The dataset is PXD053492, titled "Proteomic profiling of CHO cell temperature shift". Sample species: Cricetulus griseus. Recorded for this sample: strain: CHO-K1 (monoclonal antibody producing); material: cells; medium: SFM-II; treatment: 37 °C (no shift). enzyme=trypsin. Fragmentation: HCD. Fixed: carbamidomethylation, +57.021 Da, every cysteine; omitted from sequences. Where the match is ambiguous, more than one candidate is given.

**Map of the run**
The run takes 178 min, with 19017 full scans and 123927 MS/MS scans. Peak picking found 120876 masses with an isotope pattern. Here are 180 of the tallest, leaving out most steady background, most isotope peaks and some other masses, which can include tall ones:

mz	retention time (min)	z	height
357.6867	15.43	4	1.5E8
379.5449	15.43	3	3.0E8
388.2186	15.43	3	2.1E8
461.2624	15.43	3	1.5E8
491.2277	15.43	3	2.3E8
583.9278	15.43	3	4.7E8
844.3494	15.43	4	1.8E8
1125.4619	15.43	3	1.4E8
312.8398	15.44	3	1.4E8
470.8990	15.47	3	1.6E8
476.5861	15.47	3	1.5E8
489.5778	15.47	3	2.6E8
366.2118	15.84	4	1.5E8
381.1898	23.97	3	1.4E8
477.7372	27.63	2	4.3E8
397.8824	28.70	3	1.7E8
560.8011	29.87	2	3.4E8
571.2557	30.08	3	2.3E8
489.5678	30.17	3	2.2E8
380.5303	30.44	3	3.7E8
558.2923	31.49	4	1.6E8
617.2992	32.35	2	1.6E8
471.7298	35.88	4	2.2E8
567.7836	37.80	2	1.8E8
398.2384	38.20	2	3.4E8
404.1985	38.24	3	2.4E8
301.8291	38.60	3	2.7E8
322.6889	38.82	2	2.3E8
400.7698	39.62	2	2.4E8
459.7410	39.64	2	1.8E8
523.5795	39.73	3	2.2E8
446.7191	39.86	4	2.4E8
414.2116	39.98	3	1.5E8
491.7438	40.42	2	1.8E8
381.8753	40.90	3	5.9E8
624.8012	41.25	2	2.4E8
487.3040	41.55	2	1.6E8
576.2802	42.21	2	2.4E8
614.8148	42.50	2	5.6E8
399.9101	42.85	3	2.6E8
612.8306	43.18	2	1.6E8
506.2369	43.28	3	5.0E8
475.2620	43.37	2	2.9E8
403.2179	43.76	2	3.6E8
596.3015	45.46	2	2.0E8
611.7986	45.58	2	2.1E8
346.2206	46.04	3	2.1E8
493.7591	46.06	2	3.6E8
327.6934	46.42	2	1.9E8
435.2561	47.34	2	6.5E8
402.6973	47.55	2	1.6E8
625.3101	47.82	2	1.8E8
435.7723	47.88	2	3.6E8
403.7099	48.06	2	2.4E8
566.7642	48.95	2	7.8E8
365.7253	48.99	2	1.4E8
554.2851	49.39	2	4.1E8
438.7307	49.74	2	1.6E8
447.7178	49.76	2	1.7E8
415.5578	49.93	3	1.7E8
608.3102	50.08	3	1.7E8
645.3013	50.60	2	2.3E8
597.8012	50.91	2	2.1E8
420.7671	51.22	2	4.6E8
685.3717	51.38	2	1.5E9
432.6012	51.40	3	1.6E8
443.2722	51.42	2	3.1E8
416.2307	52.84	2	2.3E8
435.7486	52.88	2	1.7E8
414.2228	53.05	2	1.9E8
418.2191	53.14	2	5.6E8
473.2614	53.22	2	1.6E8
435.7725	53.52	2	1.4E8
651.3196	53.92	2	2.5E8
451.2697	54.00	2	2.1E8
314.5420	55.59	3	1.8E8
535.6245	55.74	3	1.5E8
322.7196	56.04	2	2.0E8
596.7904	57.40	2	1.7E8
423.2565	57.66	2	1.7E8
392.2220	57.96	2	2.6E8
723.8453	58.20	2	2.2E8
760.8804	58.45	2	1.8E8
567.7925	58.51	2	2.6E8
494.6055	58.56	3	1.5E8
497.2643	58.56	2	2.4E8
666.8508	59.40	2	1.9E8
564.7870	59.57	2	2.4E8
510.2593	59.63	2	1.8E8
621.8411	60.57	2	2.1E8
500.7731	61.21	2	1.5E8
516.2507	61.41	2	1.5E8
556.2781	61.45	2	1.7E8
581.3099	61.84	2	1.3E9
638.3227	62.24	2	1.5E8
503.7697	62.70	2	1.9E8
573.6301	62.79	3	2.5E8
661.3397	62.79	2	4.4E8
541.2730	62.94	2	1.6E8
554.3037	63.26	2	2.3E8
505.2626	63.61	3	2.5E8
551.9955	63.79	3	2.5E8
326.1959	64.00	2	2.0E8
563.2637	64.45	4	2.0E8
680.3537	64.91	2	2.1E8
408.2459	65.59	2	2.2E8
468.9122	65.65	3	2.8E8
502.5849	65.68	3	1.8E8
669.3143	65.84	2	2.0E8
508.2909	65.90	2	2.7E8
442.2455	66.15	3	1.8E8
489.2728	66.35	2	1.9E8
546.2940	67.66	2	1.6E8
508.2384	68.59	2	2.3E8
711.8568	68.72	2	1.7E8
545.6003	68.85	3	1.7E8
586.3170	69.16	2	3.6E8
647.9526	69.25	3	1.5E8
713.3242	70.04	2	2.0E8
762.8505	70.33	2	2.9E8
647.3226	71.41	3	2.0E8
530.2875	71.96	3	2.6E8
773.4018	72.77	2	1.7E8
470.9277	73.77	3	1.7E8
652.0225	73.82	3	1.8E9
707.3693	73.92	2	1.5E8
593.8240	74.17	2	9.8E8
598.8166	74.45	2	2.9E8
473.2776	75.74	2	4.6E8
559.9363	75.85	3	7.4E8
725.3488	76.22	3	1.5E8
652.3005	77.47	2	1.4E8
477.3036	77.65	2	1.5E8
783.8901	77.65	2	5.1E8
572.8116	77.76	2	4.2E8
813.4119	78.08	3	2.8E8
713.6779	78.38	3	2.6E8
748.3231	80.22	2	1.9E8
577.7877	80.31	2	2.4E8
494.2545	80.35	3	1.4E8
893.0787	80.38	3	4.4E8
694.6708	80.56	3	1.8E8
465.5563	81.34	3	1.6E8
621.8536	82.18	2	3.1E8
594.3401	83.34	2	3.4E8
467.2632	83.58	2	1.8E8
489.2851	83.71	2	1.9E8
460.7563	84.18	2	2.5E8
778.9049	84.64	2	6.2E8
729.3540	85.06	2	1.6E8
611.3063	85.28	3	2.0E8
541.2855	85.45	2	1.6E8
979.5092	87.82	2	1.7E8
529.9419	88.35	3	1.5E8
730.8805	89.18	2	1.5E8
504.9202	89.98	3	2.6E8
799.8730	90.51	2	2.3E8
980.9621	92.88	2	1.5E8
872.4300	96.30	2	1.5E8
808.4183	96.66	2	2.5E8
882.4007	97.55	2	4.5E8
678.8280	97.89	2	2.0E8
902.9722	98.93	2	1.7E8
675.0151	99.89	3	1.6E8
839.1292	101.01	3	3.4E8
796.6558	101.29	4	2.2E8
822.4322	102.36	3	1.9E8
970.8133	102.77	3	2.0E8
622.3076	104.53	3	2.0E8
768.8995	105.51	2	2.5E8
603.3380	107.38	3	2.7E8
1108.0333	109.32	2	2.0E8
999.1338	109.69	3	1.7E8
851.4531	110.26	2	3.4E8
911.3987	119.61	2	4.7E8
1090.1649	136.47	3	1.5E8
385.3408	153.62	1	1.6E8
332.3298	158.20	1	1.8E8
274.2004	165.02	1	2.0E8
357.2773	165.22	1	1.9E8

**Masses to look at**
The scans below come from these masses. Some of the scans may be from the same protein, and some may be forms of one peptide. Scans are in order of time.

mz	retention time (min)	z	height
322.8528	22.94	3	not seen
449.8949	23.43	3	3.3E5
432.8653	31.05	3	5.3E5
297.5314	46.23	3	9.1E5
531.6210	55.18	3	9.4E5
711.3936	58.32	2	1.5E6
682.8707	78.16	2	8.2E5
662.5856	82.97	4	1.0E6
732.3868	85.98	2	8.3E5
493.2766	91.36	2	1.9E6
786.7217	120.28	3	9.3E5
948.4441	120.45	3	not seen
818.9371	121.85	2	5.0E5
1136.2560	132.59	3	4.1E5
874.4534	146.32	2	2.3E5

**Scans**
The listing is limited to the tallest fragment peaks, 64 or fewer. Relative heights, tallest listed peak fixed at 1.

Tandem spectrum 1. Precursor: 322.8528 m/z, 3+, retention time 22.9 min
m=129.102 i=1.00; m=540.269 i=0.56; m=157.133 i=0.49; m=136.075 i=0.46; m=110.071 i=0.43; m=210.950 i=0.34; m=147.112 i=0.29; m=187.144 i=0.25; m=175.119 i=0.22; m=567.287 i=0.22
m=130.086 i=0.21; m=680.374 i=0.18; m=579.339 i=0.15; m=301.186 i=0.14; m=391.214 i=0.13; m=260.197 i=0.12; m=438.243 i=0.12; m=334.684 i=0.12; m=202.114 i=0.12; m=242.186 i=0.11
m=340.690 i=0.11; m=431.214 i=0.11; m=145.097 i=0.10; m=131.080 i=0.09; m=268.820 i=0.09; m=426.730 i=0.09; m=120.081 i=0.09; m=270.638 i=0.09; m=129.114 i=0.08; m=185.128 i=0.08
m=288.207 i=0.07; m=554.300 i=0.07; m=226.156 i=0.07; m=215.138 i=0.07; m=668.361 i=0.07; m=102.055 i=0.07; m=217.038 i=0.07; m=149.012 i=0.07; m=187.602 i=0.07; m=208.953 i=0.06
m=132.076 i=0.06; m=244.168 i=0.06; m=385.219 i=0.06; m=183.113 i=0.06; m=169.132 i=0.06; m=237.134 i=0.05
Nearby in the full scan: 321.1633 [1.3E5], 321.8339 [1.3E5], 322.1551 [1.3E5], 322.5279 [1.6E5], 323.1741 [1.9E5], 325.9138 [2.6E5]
What each peak is: {"102.055": "E immonium", "110.071": "H immonium", "129.102": "y1-H2O", "130.086": "y1-NH3", "147.112": "y1", "157.133": "a2", "185.128": "b2", "226.156": "y2-H2O", "244.168": "y2", "301.186": "y3", "340.690": "y6^2", "391.214": "y7^2", "426.730": "y8^2", "438.243": "y4", "567.287": "y5", "680.374": "y6"}
Leading candidate: LATIEHGPK isolated at M+1
Posterior probability: 99%
Source protein: Serum response factor-binding protein 1 (Srfbp1, A0A3L7I6E9)

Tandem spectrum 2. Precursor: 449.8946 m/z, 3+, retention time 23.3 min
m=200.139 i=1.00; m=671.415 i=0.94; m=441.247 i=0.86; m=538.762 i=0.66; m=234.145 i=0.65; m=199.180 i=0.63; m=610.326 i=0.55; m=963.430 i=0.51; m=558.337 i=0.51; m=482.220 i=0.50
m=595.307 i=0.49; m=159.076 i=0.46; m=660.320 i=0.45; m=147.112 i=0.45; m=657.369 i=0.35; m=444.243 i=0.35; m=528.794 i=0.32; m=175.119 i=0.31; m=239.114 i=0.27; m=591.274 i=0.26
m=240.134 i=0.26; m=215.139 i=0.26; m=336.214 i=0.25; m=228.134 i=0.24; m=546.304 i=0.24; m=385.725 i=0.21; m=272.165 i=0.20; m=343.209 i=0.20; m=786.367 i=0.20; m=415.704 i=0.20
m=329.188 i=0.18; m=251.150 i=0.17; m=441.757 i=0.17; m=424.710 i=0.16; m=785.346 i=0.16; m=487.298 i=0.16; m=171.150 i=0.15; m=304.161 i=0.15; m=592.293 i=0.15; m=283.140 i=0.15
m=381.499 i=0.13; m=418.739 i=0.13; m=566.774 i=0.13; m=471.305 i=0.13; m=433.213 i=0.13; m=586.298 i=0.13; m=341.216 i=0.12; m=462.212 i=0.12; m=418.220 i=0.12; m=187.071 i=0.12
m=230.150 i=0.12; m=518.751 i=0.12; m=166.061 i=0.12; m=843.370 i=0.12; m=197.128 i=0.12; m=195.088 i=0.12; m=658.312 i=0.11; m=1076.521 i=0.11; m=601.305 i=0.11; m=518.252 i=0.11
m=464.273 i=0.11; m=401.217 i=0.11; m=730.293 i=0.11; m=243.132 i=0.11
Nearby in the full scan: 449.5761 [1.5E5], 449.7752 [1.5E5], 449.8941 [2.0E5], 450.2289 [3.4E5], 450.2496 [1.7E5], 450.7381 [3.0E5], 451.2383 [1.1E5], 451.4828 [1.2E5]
What each peak is: {"147.112": "y1", "159.076": "b2", "234.145": "y2", "272.165": "b3", "415.704": "y7-H2O^2", "424.710": "y7^2", "482.220": "y8^2", "538.762": "y9^2", "586.298": "y10-H2O^2", "591.274": "y5", "592.293": "b11-H2O^2", "595.307": "y10^2", "963.430": "y8", "1076.521": "y9"}
Leading candidate: SALIDEKNQDSK
Posterior probability: 99%
Source protein: Glutaredoxin-related protein 5, mitochondrial (A0A8C2LCL4)

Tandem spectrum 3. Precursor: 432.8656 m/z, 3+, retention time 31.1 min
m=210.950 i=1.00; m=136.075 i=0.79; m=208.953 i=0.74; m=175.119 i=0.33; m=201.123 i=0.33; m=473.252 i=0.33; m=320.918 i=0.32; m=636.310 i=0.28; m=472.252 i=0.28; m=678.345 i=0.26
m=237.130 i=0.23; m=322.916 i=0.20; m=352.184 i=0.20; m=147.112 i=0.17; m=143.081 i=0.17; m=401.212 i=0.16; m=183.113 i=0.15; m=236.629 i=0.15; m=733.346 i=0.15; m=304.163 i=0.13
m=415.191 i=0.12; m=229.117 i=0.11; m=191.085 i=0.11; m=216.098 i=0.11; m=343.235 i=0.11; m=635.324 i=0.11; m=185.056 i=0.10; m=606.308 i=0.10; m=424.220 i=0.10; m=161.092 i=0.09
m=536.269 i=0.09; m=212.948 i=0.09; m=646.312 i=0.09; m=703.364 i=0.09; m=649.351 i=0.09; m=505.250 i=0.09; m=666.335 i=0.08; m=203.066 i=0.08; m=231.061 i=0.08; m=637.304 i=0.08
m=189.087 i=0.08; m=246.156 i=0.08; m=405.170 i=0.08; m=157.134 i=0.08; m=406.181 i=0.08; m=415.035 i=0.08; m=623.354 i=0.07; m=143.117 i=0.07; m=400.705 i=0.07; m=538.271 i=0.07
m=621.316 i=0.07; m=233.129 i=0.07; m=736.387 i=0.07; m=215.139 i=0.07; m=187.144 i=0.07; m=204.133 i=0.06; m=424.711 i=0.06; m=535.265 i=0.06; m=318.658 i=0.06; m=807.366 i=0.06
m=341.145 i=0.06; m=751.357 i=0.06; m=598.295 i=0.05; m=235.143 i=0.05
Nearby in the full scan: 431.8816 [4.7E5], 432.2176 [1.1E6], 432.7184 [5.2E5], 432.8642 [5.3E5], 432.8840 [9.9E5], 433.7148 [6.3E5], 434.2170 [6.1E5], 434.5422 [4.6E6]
What each peak is: {"175.119": "y1", "203.066": "a2", "231.061": "b2", "304.163": "y2", "401.212": "y3", "538.271": "y4", "666.335": "y5"}
Leading candidate: DDASELQHPER
Posterior probability: 90%
Source protein: Serum response factor-binding protein 1 (Srfbp1, A0A3L7I6E9)

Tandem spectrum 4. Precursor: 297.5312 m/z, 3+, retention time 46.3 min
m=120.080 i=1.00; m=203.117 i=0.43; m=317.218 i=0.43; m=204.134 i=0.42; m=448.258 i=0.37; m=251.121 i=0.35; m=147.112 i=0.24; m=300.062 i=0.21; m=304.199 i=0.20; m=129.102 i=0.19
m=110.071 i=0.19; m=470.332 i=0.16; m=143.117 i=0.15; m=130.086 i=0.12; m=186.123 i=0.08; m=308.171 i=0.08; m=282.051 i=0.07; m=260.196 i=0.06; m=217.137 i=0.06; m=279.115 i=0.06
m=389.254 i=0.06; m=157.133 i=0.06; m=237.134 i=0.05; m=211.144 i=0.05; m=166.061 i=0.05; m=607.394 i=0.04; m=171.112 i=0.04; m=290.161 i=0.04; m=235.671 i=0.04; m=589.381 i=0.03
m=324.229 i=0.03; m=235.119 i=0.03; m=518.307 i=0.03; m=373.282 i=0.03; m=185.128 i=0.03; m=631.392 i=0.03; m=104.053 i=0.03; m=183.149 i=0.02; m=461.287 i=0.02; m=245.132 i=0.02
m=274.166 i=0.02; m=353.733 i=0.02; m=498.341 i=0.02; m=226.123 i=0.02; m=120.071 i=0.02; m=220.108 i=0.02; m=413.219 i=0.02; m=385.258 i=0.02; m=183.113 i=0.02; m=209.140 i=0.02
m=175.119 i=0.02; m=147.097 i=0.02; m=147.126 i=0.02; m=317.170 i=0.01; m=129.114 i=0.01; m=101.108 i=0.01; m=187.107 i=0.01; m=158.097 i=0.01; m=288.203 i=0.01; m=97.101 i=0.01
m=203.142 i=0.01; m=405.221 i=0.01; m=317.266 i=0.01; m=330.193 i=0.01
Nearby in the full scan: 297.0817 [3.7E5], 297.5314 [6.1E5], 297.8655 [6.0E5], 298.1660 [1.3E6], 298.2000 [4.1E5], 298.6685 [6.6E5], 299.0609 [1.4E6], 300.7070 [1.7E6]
What each peak is: {"101.108": "K immonium", "110.071": "H immonium", "129.102": "y1-H2O", "130.086": "y1-NH3", "147.112": "y1", "157.133": "a2", "185.128": "b2", "235.671": "y4^2", "260.196": "y2", "304.199": "y5^2", "308.171": "int(AVH)", "324.229": "int(PLL)", "353.733": "y6^2", "373.282": "y3", "389.254": "y7^2", "405.221": "int(AVHP)", "461.287": "int(HPLL)", "470.332": "y4", "518.307": "b5", "607.394": "y5", "631.392": "b6"}
Leading candidate: LAVHPLLK
Posterior probability: 99%
Source protein: Serum response factor-binding protein 1 (Srfbp1, A0A3L7I6E9)

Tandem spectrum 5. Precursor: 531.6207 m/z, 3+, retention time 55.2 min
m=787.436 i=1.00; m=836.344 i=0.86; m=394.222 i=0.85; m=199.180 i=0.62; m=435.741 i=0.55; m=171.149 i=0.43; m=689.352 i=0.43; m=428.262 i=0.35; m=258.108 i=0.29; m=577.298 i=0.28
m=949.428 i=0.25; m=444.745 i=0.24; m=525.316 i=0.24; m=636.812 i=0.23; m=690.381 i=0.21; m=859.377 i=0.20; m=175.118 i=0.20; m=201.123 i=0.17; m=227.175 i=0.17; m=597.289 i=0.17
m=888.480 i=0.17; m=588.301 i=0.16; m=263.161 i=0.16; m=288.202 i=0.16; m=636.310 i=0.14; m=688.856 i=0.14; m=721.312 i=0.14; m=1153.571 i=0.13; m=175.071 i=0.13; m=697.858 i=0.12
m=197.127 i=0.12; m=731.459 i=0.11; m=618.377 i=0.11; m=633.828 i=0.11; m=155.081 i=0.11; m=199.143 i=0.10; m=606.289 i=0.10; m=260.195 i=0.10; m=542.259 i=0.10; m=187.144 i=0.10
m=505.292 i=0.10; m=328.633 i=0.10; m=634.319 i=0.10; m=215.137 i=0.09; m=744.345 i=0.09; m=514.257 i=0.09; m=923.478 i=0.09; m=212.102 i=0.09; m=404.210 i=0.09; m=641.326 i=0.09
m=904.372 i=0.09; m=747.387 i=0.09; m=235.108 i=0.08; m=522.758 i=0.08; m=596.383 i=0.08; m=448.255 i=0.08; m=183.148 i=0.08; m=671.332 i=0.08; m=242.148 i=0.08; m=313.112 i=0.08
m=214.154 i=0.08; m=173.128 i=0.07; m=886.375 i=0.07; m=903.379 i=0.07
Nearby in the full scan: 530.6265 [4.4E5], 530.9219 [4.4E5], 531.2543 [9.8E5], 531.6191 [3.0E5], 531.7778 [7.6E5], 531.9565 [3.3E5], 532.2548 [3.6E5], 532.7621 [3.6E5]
What each peak is: {"171.149": "a2", "199.143": "b2", "260.195": "y2", "633.828": "y10^2", "688.856": "y11-H2O^2", "689.352": "y11-NH3^2", "697.858": "y11^2", "747.387": "y12^2", "923.478": "y7", "1153.571": "y9"}
Leading candidate: VVQLTEYQKDELK
Posterior probability: 99%
Source protein: Midasin (Mdn1, A0A9J7FJL6)
Another precursor seems to contribute: LLDDAMAADK/2 at m/z 531.76, with b2 227.175, y4 404.210, y6 606.289, y7 721.312, y8 836.344, y9 949.428

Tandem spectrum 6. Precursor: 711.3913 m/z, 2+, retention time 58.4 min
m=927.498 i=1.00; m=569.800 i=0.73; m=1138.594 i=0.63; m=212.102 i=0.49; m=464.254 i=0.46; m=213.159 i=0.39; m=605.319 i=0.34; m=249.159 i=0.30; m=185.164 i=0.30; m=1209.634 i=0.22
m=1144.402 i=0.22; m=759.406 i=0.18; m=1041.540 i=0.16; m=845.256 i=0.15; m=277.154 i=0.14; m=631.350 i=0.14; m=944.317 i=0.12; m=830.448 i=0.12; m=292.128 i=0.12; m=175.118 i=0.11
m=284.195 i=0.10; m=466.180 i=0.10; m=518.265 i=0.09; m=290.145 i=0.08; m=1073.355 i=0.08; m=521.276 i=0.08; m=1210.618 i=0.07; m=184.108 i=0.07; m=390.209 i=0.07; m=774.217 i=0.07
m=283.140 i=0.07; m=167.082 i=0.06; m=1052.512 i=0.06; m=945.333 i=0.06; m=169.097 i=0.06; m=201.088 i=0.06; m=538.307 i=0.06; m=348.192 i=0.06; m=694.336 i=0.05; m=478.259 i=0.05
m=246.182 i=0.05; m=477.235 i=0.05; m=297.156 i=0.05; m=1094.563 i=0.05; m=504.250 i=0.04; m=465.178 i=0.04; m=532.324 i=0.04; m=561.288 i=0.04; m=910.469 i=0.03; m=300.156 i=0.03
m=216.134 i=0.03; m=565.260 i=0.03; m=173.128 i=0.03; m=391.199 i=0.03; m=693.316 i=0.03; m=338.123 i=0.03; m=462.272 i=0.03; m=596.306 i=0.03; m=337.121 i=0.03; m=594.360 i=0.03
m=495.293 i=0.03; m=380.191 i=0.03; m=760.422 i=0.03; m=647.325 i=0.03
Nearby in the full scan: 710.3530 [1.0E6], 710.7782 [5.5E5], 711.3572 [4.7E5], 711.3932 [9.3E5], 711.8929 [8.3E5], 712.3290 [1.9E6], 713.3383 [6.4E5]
What each peak is: {"169.097": "int(AP)", "175.118": "y1", "184.108": "int(PN-CO)", "185.164": "a2", "212.102": "int(PN)", "213.159": "b2", "283.140": "int(APN)", "284.195": "b3", "297.156": "int(PAQ)", "380.191": "int(APNP)", "390.209": "y3", "464.254": "y8^2", "478.259": "b5-NH3", "495.293": "b5", "518.265": "y4", "521.276": "y9^2", "561.288": "y10-NH3^2", "569.800": "y10^2", "596.306": "y11-H2O^2", "605.319": "y11^2", "631.350": "y5", "759.406": "y6", "830.448": "y7", "910.469": "y8-NH3", "927.498": "y8", "1041.540": "y9", "1138.594": "y10", "1209.634": "y11"}
Leading candidate: VIAPNPAQLQSQR
Posterior probability: 99%
Source protein: Transcriptional repressor beta isoform 1 (H671_1g1482, A0A061ILZ3)

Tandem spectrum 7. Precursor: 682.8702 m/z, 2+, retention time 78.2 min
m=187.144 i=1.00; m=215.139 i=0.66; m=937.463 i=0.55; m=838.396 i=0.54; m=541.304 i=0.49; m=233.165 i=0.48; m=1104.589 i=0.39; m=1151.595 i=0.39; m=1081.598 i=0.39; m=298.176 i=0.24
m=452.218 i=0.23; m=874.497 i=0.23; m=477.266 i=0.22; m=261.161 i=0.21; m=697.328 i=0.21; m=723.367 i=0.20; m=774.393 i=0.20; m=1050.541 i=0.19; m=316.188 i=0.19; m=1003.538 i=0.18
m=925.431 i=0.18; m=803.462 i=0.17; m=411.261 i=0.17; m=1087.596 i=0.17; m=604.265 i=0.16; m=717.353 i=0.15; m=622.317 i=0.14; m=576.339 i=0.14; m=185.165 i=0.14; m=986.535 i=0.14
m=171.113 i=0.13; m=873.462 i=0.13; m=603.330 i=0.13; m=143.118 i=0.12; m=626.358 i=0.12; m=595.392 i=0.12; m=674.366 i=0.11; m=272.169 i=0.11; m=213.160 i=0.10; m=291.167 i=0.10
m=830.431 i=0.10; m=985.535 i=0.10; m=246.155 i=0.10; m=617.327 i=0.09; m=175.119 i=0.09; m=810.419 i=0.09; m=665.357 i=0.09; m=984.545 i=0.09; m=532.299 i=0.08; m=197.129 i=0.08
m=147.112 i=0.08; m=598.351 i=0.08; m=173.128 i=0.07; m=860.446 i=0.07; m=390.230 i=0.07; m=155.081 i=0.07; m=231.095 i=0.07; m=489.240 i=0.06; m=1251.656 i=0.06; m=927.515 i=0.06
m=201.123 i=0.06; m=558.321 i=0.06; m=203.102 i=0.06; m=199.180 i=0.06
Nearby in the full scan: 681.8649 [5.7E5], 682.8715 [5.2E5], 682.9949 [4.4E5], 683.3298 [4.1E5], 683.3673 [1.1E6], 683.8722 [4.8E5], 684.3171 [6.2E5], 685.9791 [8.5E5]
What each peak is: {"147.112": "y1", "233.165": "a2", "261.161": "b2", "291.167": "y3", "390.230": "y4", "477.266": "y5", "558.321": "y6-H2O", "576.339": "y6", "617.327": "y12-H2O^2", "674.366": "parent-NH3^2", "803.462": "y8", "874.497": "y9", "985.535": "y10-H2O", "1003.538": "y10", "1104.589": "y11", "1251.656": "y12"}
Leading candidate: IFTEANLVSVGSK
Posterior probability: 99%
Source protein: Midasin (Mdn1, A0A9J7FJL6)

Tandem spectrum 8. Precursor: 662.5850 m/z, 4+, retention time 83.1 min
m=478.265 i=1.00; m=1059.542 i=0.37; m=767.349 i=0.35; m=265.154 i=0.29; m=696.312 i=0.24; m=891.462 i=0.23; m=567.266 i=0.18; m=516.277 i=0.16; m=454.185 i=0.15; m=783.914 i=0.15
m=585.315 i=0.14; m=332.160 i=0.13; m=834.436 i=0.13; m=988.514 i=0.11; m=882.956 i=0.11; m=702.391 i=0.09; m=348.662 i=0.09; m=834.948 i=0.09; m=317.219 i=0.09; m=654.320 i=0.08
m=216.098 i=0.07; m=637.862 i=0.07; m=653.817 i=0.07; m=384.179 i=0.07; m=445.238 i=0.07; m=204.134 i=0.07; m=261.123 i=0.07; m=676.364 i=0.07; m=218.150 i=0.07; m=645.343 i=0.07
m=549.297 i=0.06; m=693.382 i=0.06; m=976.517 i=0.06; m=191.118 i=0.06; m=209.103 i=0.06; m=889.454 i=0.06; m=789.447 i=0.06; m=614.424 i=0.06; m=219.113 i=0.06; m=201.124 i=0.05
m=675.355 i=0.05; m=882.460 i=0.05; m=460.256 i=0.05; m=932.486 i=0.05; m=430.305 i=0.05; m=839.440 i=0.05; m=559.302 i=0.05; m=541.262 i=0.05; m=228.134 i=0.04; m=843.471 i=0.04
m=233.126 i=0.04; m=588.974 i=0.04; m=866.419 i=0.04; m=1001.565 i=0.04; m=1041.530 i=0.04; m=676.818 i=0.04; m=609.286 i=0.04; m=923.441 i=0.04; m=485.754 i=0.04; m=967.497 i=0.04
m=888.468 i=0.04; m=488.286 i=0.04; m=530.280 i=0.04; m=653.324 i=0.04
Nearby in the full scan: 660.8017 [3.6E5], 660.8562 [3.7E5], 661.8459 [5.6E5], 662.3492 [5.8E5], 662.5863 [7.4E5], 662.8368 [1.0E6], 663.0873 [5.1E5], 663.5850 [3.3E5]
What each peak is: {"204.134": "y2", "209.103": "b2", "317.219": "y3", "348.662": "b6^2", "384.179": "b7^2", "430.305": "y4", "454.185": "b4", "541.262": "b10^2", "567.266": "b5", "614.424": "y6", "637.862": "y12^2", "693.382": "y13-H2O^2", "696.312": "b6", "702.391": "y13^2", "767.349": "b7", "783.914": "y14^2", "834.436": "y15^2", "866.419": "b8", "882.460": "y16-H2O^2", "882.956": "y16-NH3^2", "891.462": "y16^2", "932.486": "y17-NH3^2", "967.497": "y18-H2O^2", "976.517": "y18^2"}
Leading candidate: HAMNLEAVNTYEGTHDIHALILGK
Posterior probability: 99%
Source protein: Glutaryl-CoA dehydrogenase, mitochondrial (A0A8C2M4Z8)

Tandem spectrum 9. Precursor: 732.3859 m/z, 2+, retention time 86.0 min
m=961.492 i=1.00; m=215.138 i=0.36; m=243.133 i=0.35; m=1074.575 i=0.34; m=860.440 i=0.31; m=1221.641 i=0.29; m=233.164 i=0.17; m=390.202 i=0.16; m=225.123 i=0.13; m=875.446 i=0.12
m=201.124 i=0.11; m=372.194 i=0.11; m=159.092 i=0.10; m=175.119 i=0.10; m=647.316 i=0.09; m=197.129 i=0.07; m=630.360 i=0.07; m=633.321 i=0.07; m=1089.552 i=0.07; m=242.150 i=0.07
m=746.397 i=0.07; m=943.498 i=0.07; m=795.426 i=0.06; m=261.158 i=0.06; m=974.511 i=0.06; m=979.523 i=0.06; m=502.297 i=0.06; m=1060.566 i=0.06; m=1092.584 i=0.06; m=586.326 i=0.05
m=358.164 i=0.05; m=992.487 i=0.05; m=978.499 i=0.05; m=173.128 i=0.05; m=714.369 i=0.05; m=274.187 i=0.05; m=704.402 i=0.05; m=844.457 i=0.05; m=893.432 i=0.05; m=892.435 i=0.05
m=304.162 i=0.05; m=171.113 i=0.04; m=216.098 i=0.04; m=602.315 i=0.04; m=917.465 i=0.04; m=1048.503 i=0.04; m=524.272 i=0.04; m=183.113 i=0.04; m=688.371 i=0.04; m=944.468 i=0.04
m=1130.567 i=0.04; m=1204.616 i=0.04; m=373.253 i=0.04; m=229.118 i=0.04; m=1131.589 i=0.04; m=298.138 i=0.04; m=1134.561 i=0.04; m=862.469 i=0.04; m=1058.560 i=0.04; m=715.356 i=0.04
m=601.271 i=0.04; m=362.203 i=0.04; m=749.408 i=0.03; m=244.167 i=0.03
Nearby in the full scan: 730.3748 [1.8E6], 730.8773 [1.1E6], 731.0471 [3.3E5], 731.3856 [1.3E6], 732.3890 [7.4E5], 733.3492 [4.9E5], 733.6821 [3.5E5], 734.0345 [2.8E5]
What each peak is: {"175.119": "y1", "201.124": "int(EV-CO)", "215.138": "a2", "225.123": "b2-H2O", "229.118": "int(EV)", "233.164": "int(LF-CO)", "243.133": "b2", "261.158": "int(LF)", "274.187": "y2", "362.203": "a3", "372.194": "b3-H2O", "373.253": "y3", "390.202": "b3", "502.297": "y4", "586.326": "b5-H2O", "602.315": "y10-H2O^2", "630.360": "y5", "714.369": "y6-NH3", "715.356": "b6-H2O", "860.440": "y7", "944.468": "b8-H2O", "961.492": "y8", "1074.575": "y9", "1204.616": "y10-NH3", "1221.641": "y10"}
Leading candidate: ELFITETQEVVR
Posterior probability: 99%
Source protein: Midasin (Mdn1, A0A9J7FJL6)

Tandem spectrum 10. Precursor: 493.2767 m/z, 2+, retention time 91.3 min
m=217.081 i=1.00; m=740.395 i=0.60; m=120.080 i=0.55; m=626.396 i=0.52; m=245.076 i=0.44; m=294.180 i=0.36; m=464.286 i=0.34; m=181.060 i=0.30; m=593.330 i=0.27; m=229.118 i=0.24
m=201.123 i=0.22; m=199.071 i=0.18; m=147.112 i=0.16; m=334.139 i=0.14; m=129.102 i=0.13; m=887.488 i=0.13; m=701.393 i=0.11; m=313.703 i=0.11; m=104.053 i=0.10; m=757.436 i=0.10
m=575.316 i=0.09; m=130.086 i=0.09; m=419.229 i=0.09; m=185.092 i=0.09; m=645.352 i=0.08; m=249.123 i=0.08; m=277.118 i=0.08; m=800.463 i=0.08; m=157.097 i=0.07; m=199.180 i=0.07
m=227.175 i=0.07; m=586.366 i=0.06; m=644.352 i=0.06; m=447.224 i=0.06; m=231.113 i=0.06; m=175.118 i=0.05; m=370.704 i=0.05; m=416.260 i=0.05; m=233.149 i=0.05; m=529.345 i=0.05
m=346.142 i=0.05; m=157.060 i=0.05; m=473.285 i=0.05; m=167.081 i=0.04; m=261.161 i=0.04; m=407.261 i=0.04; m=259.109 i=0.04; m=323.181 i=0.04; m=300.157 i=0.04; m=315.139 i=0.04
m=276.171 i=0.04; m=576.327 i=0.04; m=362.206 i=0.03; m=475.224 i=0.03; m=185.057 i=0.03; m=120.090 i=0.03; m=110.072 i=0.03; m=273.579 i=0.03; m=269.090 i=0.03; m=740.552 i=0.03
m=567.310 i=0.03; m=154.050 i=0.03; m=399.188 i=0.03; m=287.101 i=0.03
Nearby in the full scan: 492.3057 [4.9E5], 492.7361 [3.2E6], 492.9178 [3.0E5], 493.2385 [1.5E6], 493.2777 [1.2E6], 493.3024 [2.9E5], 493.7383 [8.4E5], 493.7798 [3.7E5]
What each peak is: {"104.053": "M immonium", "175.118": "y1", "201.123": "a2", "229.118": "b2", "313.703": "y5^2", "370.704": "y6-NH3^2", "416.260": "y3", "529.345": "y4", "626.396": "y5", "757.436": "y6"}
Leading candidate: DLMPLLQR
Posterior probability: 98%
Source protein: Steryl-sulfatase (LOC113838854, A0A9J7K1Z7)

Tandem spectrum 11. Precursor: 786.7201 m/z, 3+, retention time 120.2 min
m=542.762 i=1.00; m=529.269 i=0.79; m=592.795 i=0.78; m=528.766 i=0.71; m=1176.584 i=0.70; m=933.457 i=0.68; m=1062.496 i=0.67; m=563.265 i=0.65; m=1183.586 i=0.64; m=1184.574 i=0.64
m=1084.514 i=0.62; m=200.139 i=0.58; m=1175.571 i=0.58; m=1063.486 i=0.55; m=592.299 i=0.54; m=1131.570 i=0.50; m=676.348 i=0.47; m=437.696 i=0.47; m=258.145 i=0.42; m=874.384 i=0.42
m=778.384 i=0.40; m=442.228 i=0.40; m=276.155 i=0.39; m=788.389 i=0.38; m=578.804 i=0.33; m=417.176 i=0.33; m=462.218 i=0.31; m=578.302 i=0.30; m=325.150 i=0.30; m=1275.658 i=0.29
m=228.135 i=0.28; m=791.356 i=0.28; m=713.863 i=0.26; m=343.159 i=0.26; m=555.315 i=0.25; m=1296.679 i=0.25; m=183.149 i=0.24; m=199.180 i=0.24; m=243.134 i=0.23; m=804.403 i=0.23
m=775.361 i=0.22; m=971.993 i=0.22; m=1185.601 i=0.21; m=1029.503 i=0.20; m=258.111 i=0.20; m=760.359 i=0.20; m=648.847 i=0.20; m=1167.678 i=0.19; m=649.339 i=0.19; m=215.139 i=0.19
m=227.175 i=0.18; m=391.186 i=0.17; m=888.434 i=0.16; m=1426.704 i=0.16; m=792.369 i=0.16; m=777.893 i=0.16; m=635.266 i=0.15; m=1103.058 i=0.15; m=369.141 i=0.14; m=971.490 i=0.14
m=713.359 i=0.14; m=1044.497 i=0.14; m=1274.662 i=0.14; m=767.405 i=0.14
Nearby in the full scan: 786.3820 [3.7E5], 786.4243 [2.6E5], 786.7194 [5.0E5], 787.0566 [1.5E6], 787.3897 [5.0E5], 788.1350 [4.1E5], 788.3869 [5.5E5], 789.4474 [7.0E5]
What each peak is: {"215.139": "int(LT)", "243.134": "int(LE)", "258.111": "int(EQ)", "258.145": "y2-H2O", "276.155": "y2", "391.186": "y3", "417.176": "b4", "437.696": "b7^2", "462.218": "y4", "542.762": "b9^2", "563.265": "y5", "592.299": "b10^2", "648.847": "b11^2", "676.348": "y6", "713.359": "b12^2", "777.893": "b13^2", "804.403": "y7", "874.384": "b7", "933.457": "y8", "971.490": "y16^2", "971.993": "y16^2 M+1", "1044.497": "y9-H2O", "1062.496": "y9", "1084.514": "b9", "1175.571": "y10", "1176.584": "y10 M+1", "1183.586": "b10", "1274.662": "y11", "1296.679": "b11"}
Leading candidate: PGFDWRDPLVLEEQLTADEK
Posterior probability: 99%
Source protein: Glutaryl-CoA dehydrogenase, mitochondrial (A0A8C2M4Z8)

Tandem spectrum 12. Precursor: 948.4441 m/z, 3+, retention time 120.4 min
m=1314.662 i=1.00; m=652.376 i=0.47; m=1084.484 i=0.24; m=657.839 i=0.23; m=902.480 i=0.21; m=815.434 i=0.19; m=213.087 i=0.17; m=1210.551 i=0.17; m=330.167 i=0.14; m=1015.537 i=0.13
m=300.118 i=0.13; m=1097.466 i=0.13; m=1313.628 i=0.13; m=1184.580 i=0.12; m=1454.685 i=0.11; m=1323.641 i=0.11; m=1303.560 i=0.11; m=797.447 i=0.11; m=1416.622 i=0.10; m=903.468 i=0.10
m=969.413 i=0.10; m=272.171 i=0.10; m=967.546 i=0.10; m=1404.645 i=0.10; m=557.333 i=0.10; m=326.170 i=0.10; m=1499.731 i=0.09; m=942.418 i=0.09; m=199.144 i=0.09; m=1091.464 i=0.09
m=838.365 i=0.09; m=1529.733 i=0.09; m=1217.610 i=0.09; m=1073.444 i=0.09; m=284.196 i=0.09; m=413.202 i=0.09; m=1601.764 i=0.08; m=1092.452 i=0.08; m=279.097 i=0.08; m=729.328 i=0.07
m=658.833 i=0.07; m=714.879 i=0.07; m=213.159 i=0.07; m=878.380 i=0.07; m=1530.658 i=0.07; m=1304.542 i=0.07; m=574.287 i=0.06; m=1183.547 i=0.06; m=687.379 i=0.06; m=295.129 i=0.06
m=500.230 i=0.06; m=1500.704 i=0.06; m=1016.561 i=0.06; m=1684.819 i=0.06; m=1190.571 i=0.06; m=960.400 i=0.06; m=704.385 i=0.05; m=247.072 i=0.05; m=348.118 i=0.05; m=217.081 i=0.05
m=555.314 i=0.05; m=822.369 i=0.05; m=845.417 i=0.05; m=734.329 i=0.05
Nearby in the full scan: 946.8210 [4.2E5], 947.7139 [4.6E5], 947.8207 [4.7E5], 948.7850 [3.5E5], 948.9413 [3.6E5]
What each peak is: {"213.087": "int(PD)", "217.081": "int(DT)", "247.072": "b2", "272.171": "y2", "300.118": "int(PSD)", "326.170": "int(PDL)", "348.118": "b3", "413.202": "int(LPSD)", "500.230": "int(PSDLS)", "555.314": "y5", "652.376": "y6", "657.839": "y12^2", "729.328": "b7", "815.434": "y7", "902.480": "y8", "960.400": "b10", "1015.537": "y9", "1073.444": "b11-H2O", "1091.464": "b11", "1184.580": "y23^2", "1217.610": "y11", "1314.662": "y12", "1416.622": "b14"}
Leading candidate: MDTQGPVSGSMPDLLPSDLSYPSPVPR
Posterior probability: 90%
Source protein: Midasin (Mdn1, A0A9J7FJL6)

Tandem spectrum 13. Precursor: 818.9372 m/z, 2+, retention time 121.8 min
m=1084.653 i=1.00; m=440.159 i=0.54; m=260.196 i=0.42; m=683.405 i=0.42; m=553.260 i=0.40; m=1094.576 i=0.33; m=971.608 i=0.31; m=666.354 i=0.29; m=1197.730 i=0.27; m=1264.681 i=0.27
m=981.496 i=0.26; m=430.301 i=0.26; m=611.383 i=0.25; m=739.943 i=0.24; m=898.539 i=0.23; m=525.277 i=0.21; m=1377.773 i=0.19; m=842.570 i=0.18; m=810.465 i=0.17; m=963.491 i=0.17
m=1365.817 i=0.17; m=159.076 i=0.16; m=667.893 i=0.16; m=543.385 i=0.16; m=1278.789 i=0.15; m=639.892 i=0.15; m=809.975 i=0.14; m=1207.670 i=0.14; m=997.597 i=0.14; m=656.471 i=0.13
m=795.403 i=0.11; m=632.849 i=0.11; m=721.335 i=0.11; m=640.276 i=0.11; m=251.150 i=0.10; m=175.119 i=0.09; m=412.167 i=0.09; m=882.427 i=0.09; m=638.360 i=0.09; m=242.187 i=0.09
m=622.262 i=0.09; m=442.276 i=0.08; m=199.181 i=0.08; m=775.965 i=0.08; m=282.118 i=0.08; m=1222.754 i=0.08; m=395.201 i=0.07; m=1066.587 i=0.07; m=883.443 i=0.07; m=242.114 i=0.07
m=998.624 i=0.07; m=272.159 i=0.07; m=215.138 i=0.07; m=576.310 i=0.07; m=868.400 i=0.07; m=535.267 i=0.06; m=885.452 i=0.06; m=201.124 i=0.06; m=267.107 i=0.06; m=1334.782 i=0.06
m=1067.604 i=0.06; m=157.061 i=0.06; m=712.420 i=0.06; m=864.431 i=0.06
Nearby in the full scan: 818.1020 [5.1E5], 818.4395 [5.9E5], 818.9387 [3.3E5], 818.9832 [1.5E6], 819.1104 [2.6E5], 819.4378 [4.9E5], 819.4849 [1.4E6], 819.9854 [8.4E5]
What each peak is: {"175.119": "y1", "412.167": "a3", "440.159": "b3", "442.276": "y4", "622.262": "b5-H2O", "640.276": "b5", "667.893": "y12^2", "721.335": "b6-H2O", "868.400": "b7", "898.539": "y8", "997.597": "y9", "1067.604": "y10-NH3", "1084.653": "y10", "1094.576": "b9", "1197.730": "y11", "1334.782": "y12"}
Leading candidate: (ac)-MEHLSVELLTGPLR
Posterior probability: 99%
Source protein: Midasin (Mdn1, A0A9J7FJL6)
Another precursor seems to contribute: SALSGHLESVILGLLK/2 at m/z 818.98, with b2 159.076, y2 260.196, b3 272.159, y4 430.301, y5 543.385, y6 656.471, b7 666.354, b8 795.403, y8 842.570, b10 981.496, b12 1207.670, y12 1278.789, y13 1365.817, b14 1377.773

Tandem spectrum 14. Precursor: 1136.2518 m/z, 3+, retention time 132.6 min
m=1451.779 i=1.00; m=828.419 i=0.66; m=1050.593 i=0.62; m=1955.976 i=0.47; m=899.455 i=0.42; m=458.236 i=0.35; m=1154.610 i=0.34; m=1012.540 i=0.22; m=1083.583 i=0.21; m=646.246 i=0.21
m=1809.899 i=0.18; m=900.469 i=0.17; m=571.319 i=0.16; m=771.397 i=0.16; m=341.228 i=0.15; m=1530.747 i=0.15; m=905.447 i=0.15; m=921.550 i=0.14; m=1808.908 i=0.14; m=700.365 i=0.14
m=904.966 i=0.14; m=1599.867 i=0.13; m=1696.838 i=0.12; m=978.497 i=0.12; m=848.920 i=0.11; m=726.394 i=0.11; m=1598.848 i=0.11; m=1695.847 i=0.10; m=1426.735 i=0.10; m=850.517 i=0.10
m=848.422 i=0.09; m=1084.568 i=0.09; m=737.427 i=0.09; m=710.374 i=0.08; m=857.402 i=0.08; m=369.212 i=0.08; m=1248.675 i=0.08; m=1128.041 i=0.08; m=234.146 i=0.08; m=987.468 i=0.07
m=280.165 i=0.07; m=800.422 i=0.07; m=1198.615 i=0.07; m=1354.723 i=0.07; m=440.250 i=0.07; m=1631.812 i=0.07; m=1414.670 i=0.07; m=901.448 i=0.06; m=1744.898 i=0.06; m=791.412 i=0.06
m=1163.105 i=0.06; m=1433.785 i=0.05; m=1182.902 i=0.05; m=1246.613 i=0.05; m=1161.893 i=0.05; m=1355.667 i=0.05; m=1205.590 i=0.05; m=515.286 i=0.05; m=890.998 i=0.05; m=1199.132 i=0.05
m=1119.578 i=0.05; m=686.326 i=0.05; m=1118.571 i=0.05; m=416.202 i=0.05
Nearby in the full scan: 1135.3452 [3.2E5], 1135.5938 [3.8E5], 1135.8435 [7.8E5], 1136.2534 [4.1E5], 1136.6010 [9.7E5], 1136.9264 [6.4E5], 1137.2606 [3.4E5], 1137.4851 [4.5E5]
What each peak is: {"341.228": "b3", "369.212": "b7^2", "440.250": "int(PTVAA)", "458.236": "y4", "571.319": "y5", "646.246": "int(PTSNMD)", "700.365": "y6", "726.394": "y15^2", "737.427": "b7", "771.397": "y7", "791.412": "y16-NH3^2", "828.419": "y8", "848.422": "b16^2", "848.920": "b16^2 M+1", "850.517": "b8", "899.455": "y9", "904.966": "b17^2", "921.550": "b9", "978.497": "b18^2", "1012.540": "y10", "1050.593": "b10", "1083.583": "y11", "1118.571": "b21-NH3^2", "1154.610": "y12", "1248.675": "b12", "1354.723": "y14", "1433.785": "y15-H2O", "1451.779": "y15", "1598.848": "y16", "1695.847": "b16", "1696.838": "b16 M+1", "1808.908": "b17", "1809.899": "b17 M+1", "1955.976": "b18"}
Leading candidate: RLAPGLEIAEPTSNMDLFPTVAALAGAELPADR
Posterior probability: 99%
Source protein: Steryl-sulfatase (LOC113838854, A0A9J7K1Z7)

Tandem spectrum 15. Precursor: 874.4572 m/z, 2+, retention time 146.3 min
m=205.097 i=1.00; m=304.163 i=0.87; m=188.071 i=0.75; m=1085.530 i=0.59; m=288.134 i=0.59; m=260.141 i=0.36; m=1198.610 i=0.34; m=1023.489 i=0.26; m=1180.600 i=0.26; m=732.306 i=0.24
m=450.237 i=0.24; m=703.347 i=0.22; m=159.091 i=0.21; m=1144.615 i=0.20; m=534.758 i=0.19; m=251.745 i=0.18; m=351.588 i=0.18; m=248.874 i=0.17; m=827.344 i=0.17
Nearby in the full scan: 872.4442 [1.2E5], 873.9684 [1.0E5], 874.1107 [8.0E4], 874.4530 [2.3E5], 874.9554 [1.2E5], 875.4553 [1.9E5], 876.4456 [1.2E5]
What each peak is: {"159.091": "W immonium", "205.097": "y1", "260.141": "a2", "288.134": "b2", "304.163": "y2", "703.347": "b6", "1085.530": "b10", "1180.600": "b11-H2O", "1198.610": "b11"}
Leading candidate: TWITNSPVADLFVVW
Posterior probability: 90%
Source protein: Glutaryl-CoA dehydrogenase, mitochondrial (A0A8C2M4Z8)

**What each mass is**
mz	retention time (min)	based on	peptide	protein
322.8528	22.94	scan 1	LATIEHGPK isolated at M+1	Srfbp1
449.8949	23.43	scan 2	SALIDEKNQDSK	Glutaredoxin-related protein 5, mitochondrial (A0A8C2LCL4)
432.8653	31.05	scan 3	DDASELQHPER	Srfbp1
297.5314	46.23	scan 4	LAVHPLLK	Srfbp1
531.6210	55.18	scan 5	VVQLTEYQKDELK	Mdn1
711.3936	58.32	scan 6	VIAPNPAQLQSQR	Transcriptional repressor beta isoform 1 (A0A061ILZ3)
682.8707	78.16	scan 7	IFTEANLVSVGSK	Mdn1
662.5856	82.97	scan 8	HAMNLEAVNTYEGTHDIHALILGK	Glutaryl-CoA dehydrogenase, mitochondrial (A0A8C2M4Z8)
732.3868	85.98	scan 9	ELFITETQEVVR	Mdn1
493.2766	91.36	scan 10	DLMPLLQR	Steryl-sulfatase (A0A9J7K1Z7)
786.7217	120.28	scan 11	PGFDWRDPLVLEEQLTADEK	Glutaryl-CoA dehydrogenase, mitochondrial (A0A8C2M4Z8)
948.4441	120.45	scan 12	MDTQGPVSGSMPDLLPSDLSYPSPVPR	Mdn1
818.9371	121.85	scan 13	(ac)-MEHLSVELLTGPLR	Mdn1
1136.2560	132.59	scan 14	RLAPGLEIAEPTSNMDLFPTVAALAGAELPADR	Steryl-sulfatase (A0A9J7K1Z7)
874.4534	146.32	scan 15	TWITNSPVADLFVVW	Glutaryl-CoA dehydrogenase, mitochondrial (A0A8C2M4Z8)

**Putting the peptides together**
- Scans 1, 3 and 4: 3 peptides of Serum response factor-binding protein 1 (Srfbp1, A0A3L7I6E9). These scans cover residues 113-120, 163-173 and 199-207 of its 440 residues.
- Scans 5, 7, 9, 12 and 13: 5 peptides of Midasin (Mdn1, A0A9J7FJL6). These scans cover residues 1-14, 1170-1181, 1671-1683, 2640-2652 and 4330-4356 of its 5586 residues.
- Scans 8, 11 and 15: 3 peptides of Glutaryl-CoA dehydrogenase, mitochondrial (A0A8C2M4Z8). These scans cover residues 43-62, 208-222 and 400-423 of its 435 residues.
- Scans 10 and 14: 2 peptides of Steryl-sulfatase (LOC113838854, A0A9J7K1Z7). These scans cover residues 455-487 and 493-500 of its 647 residues.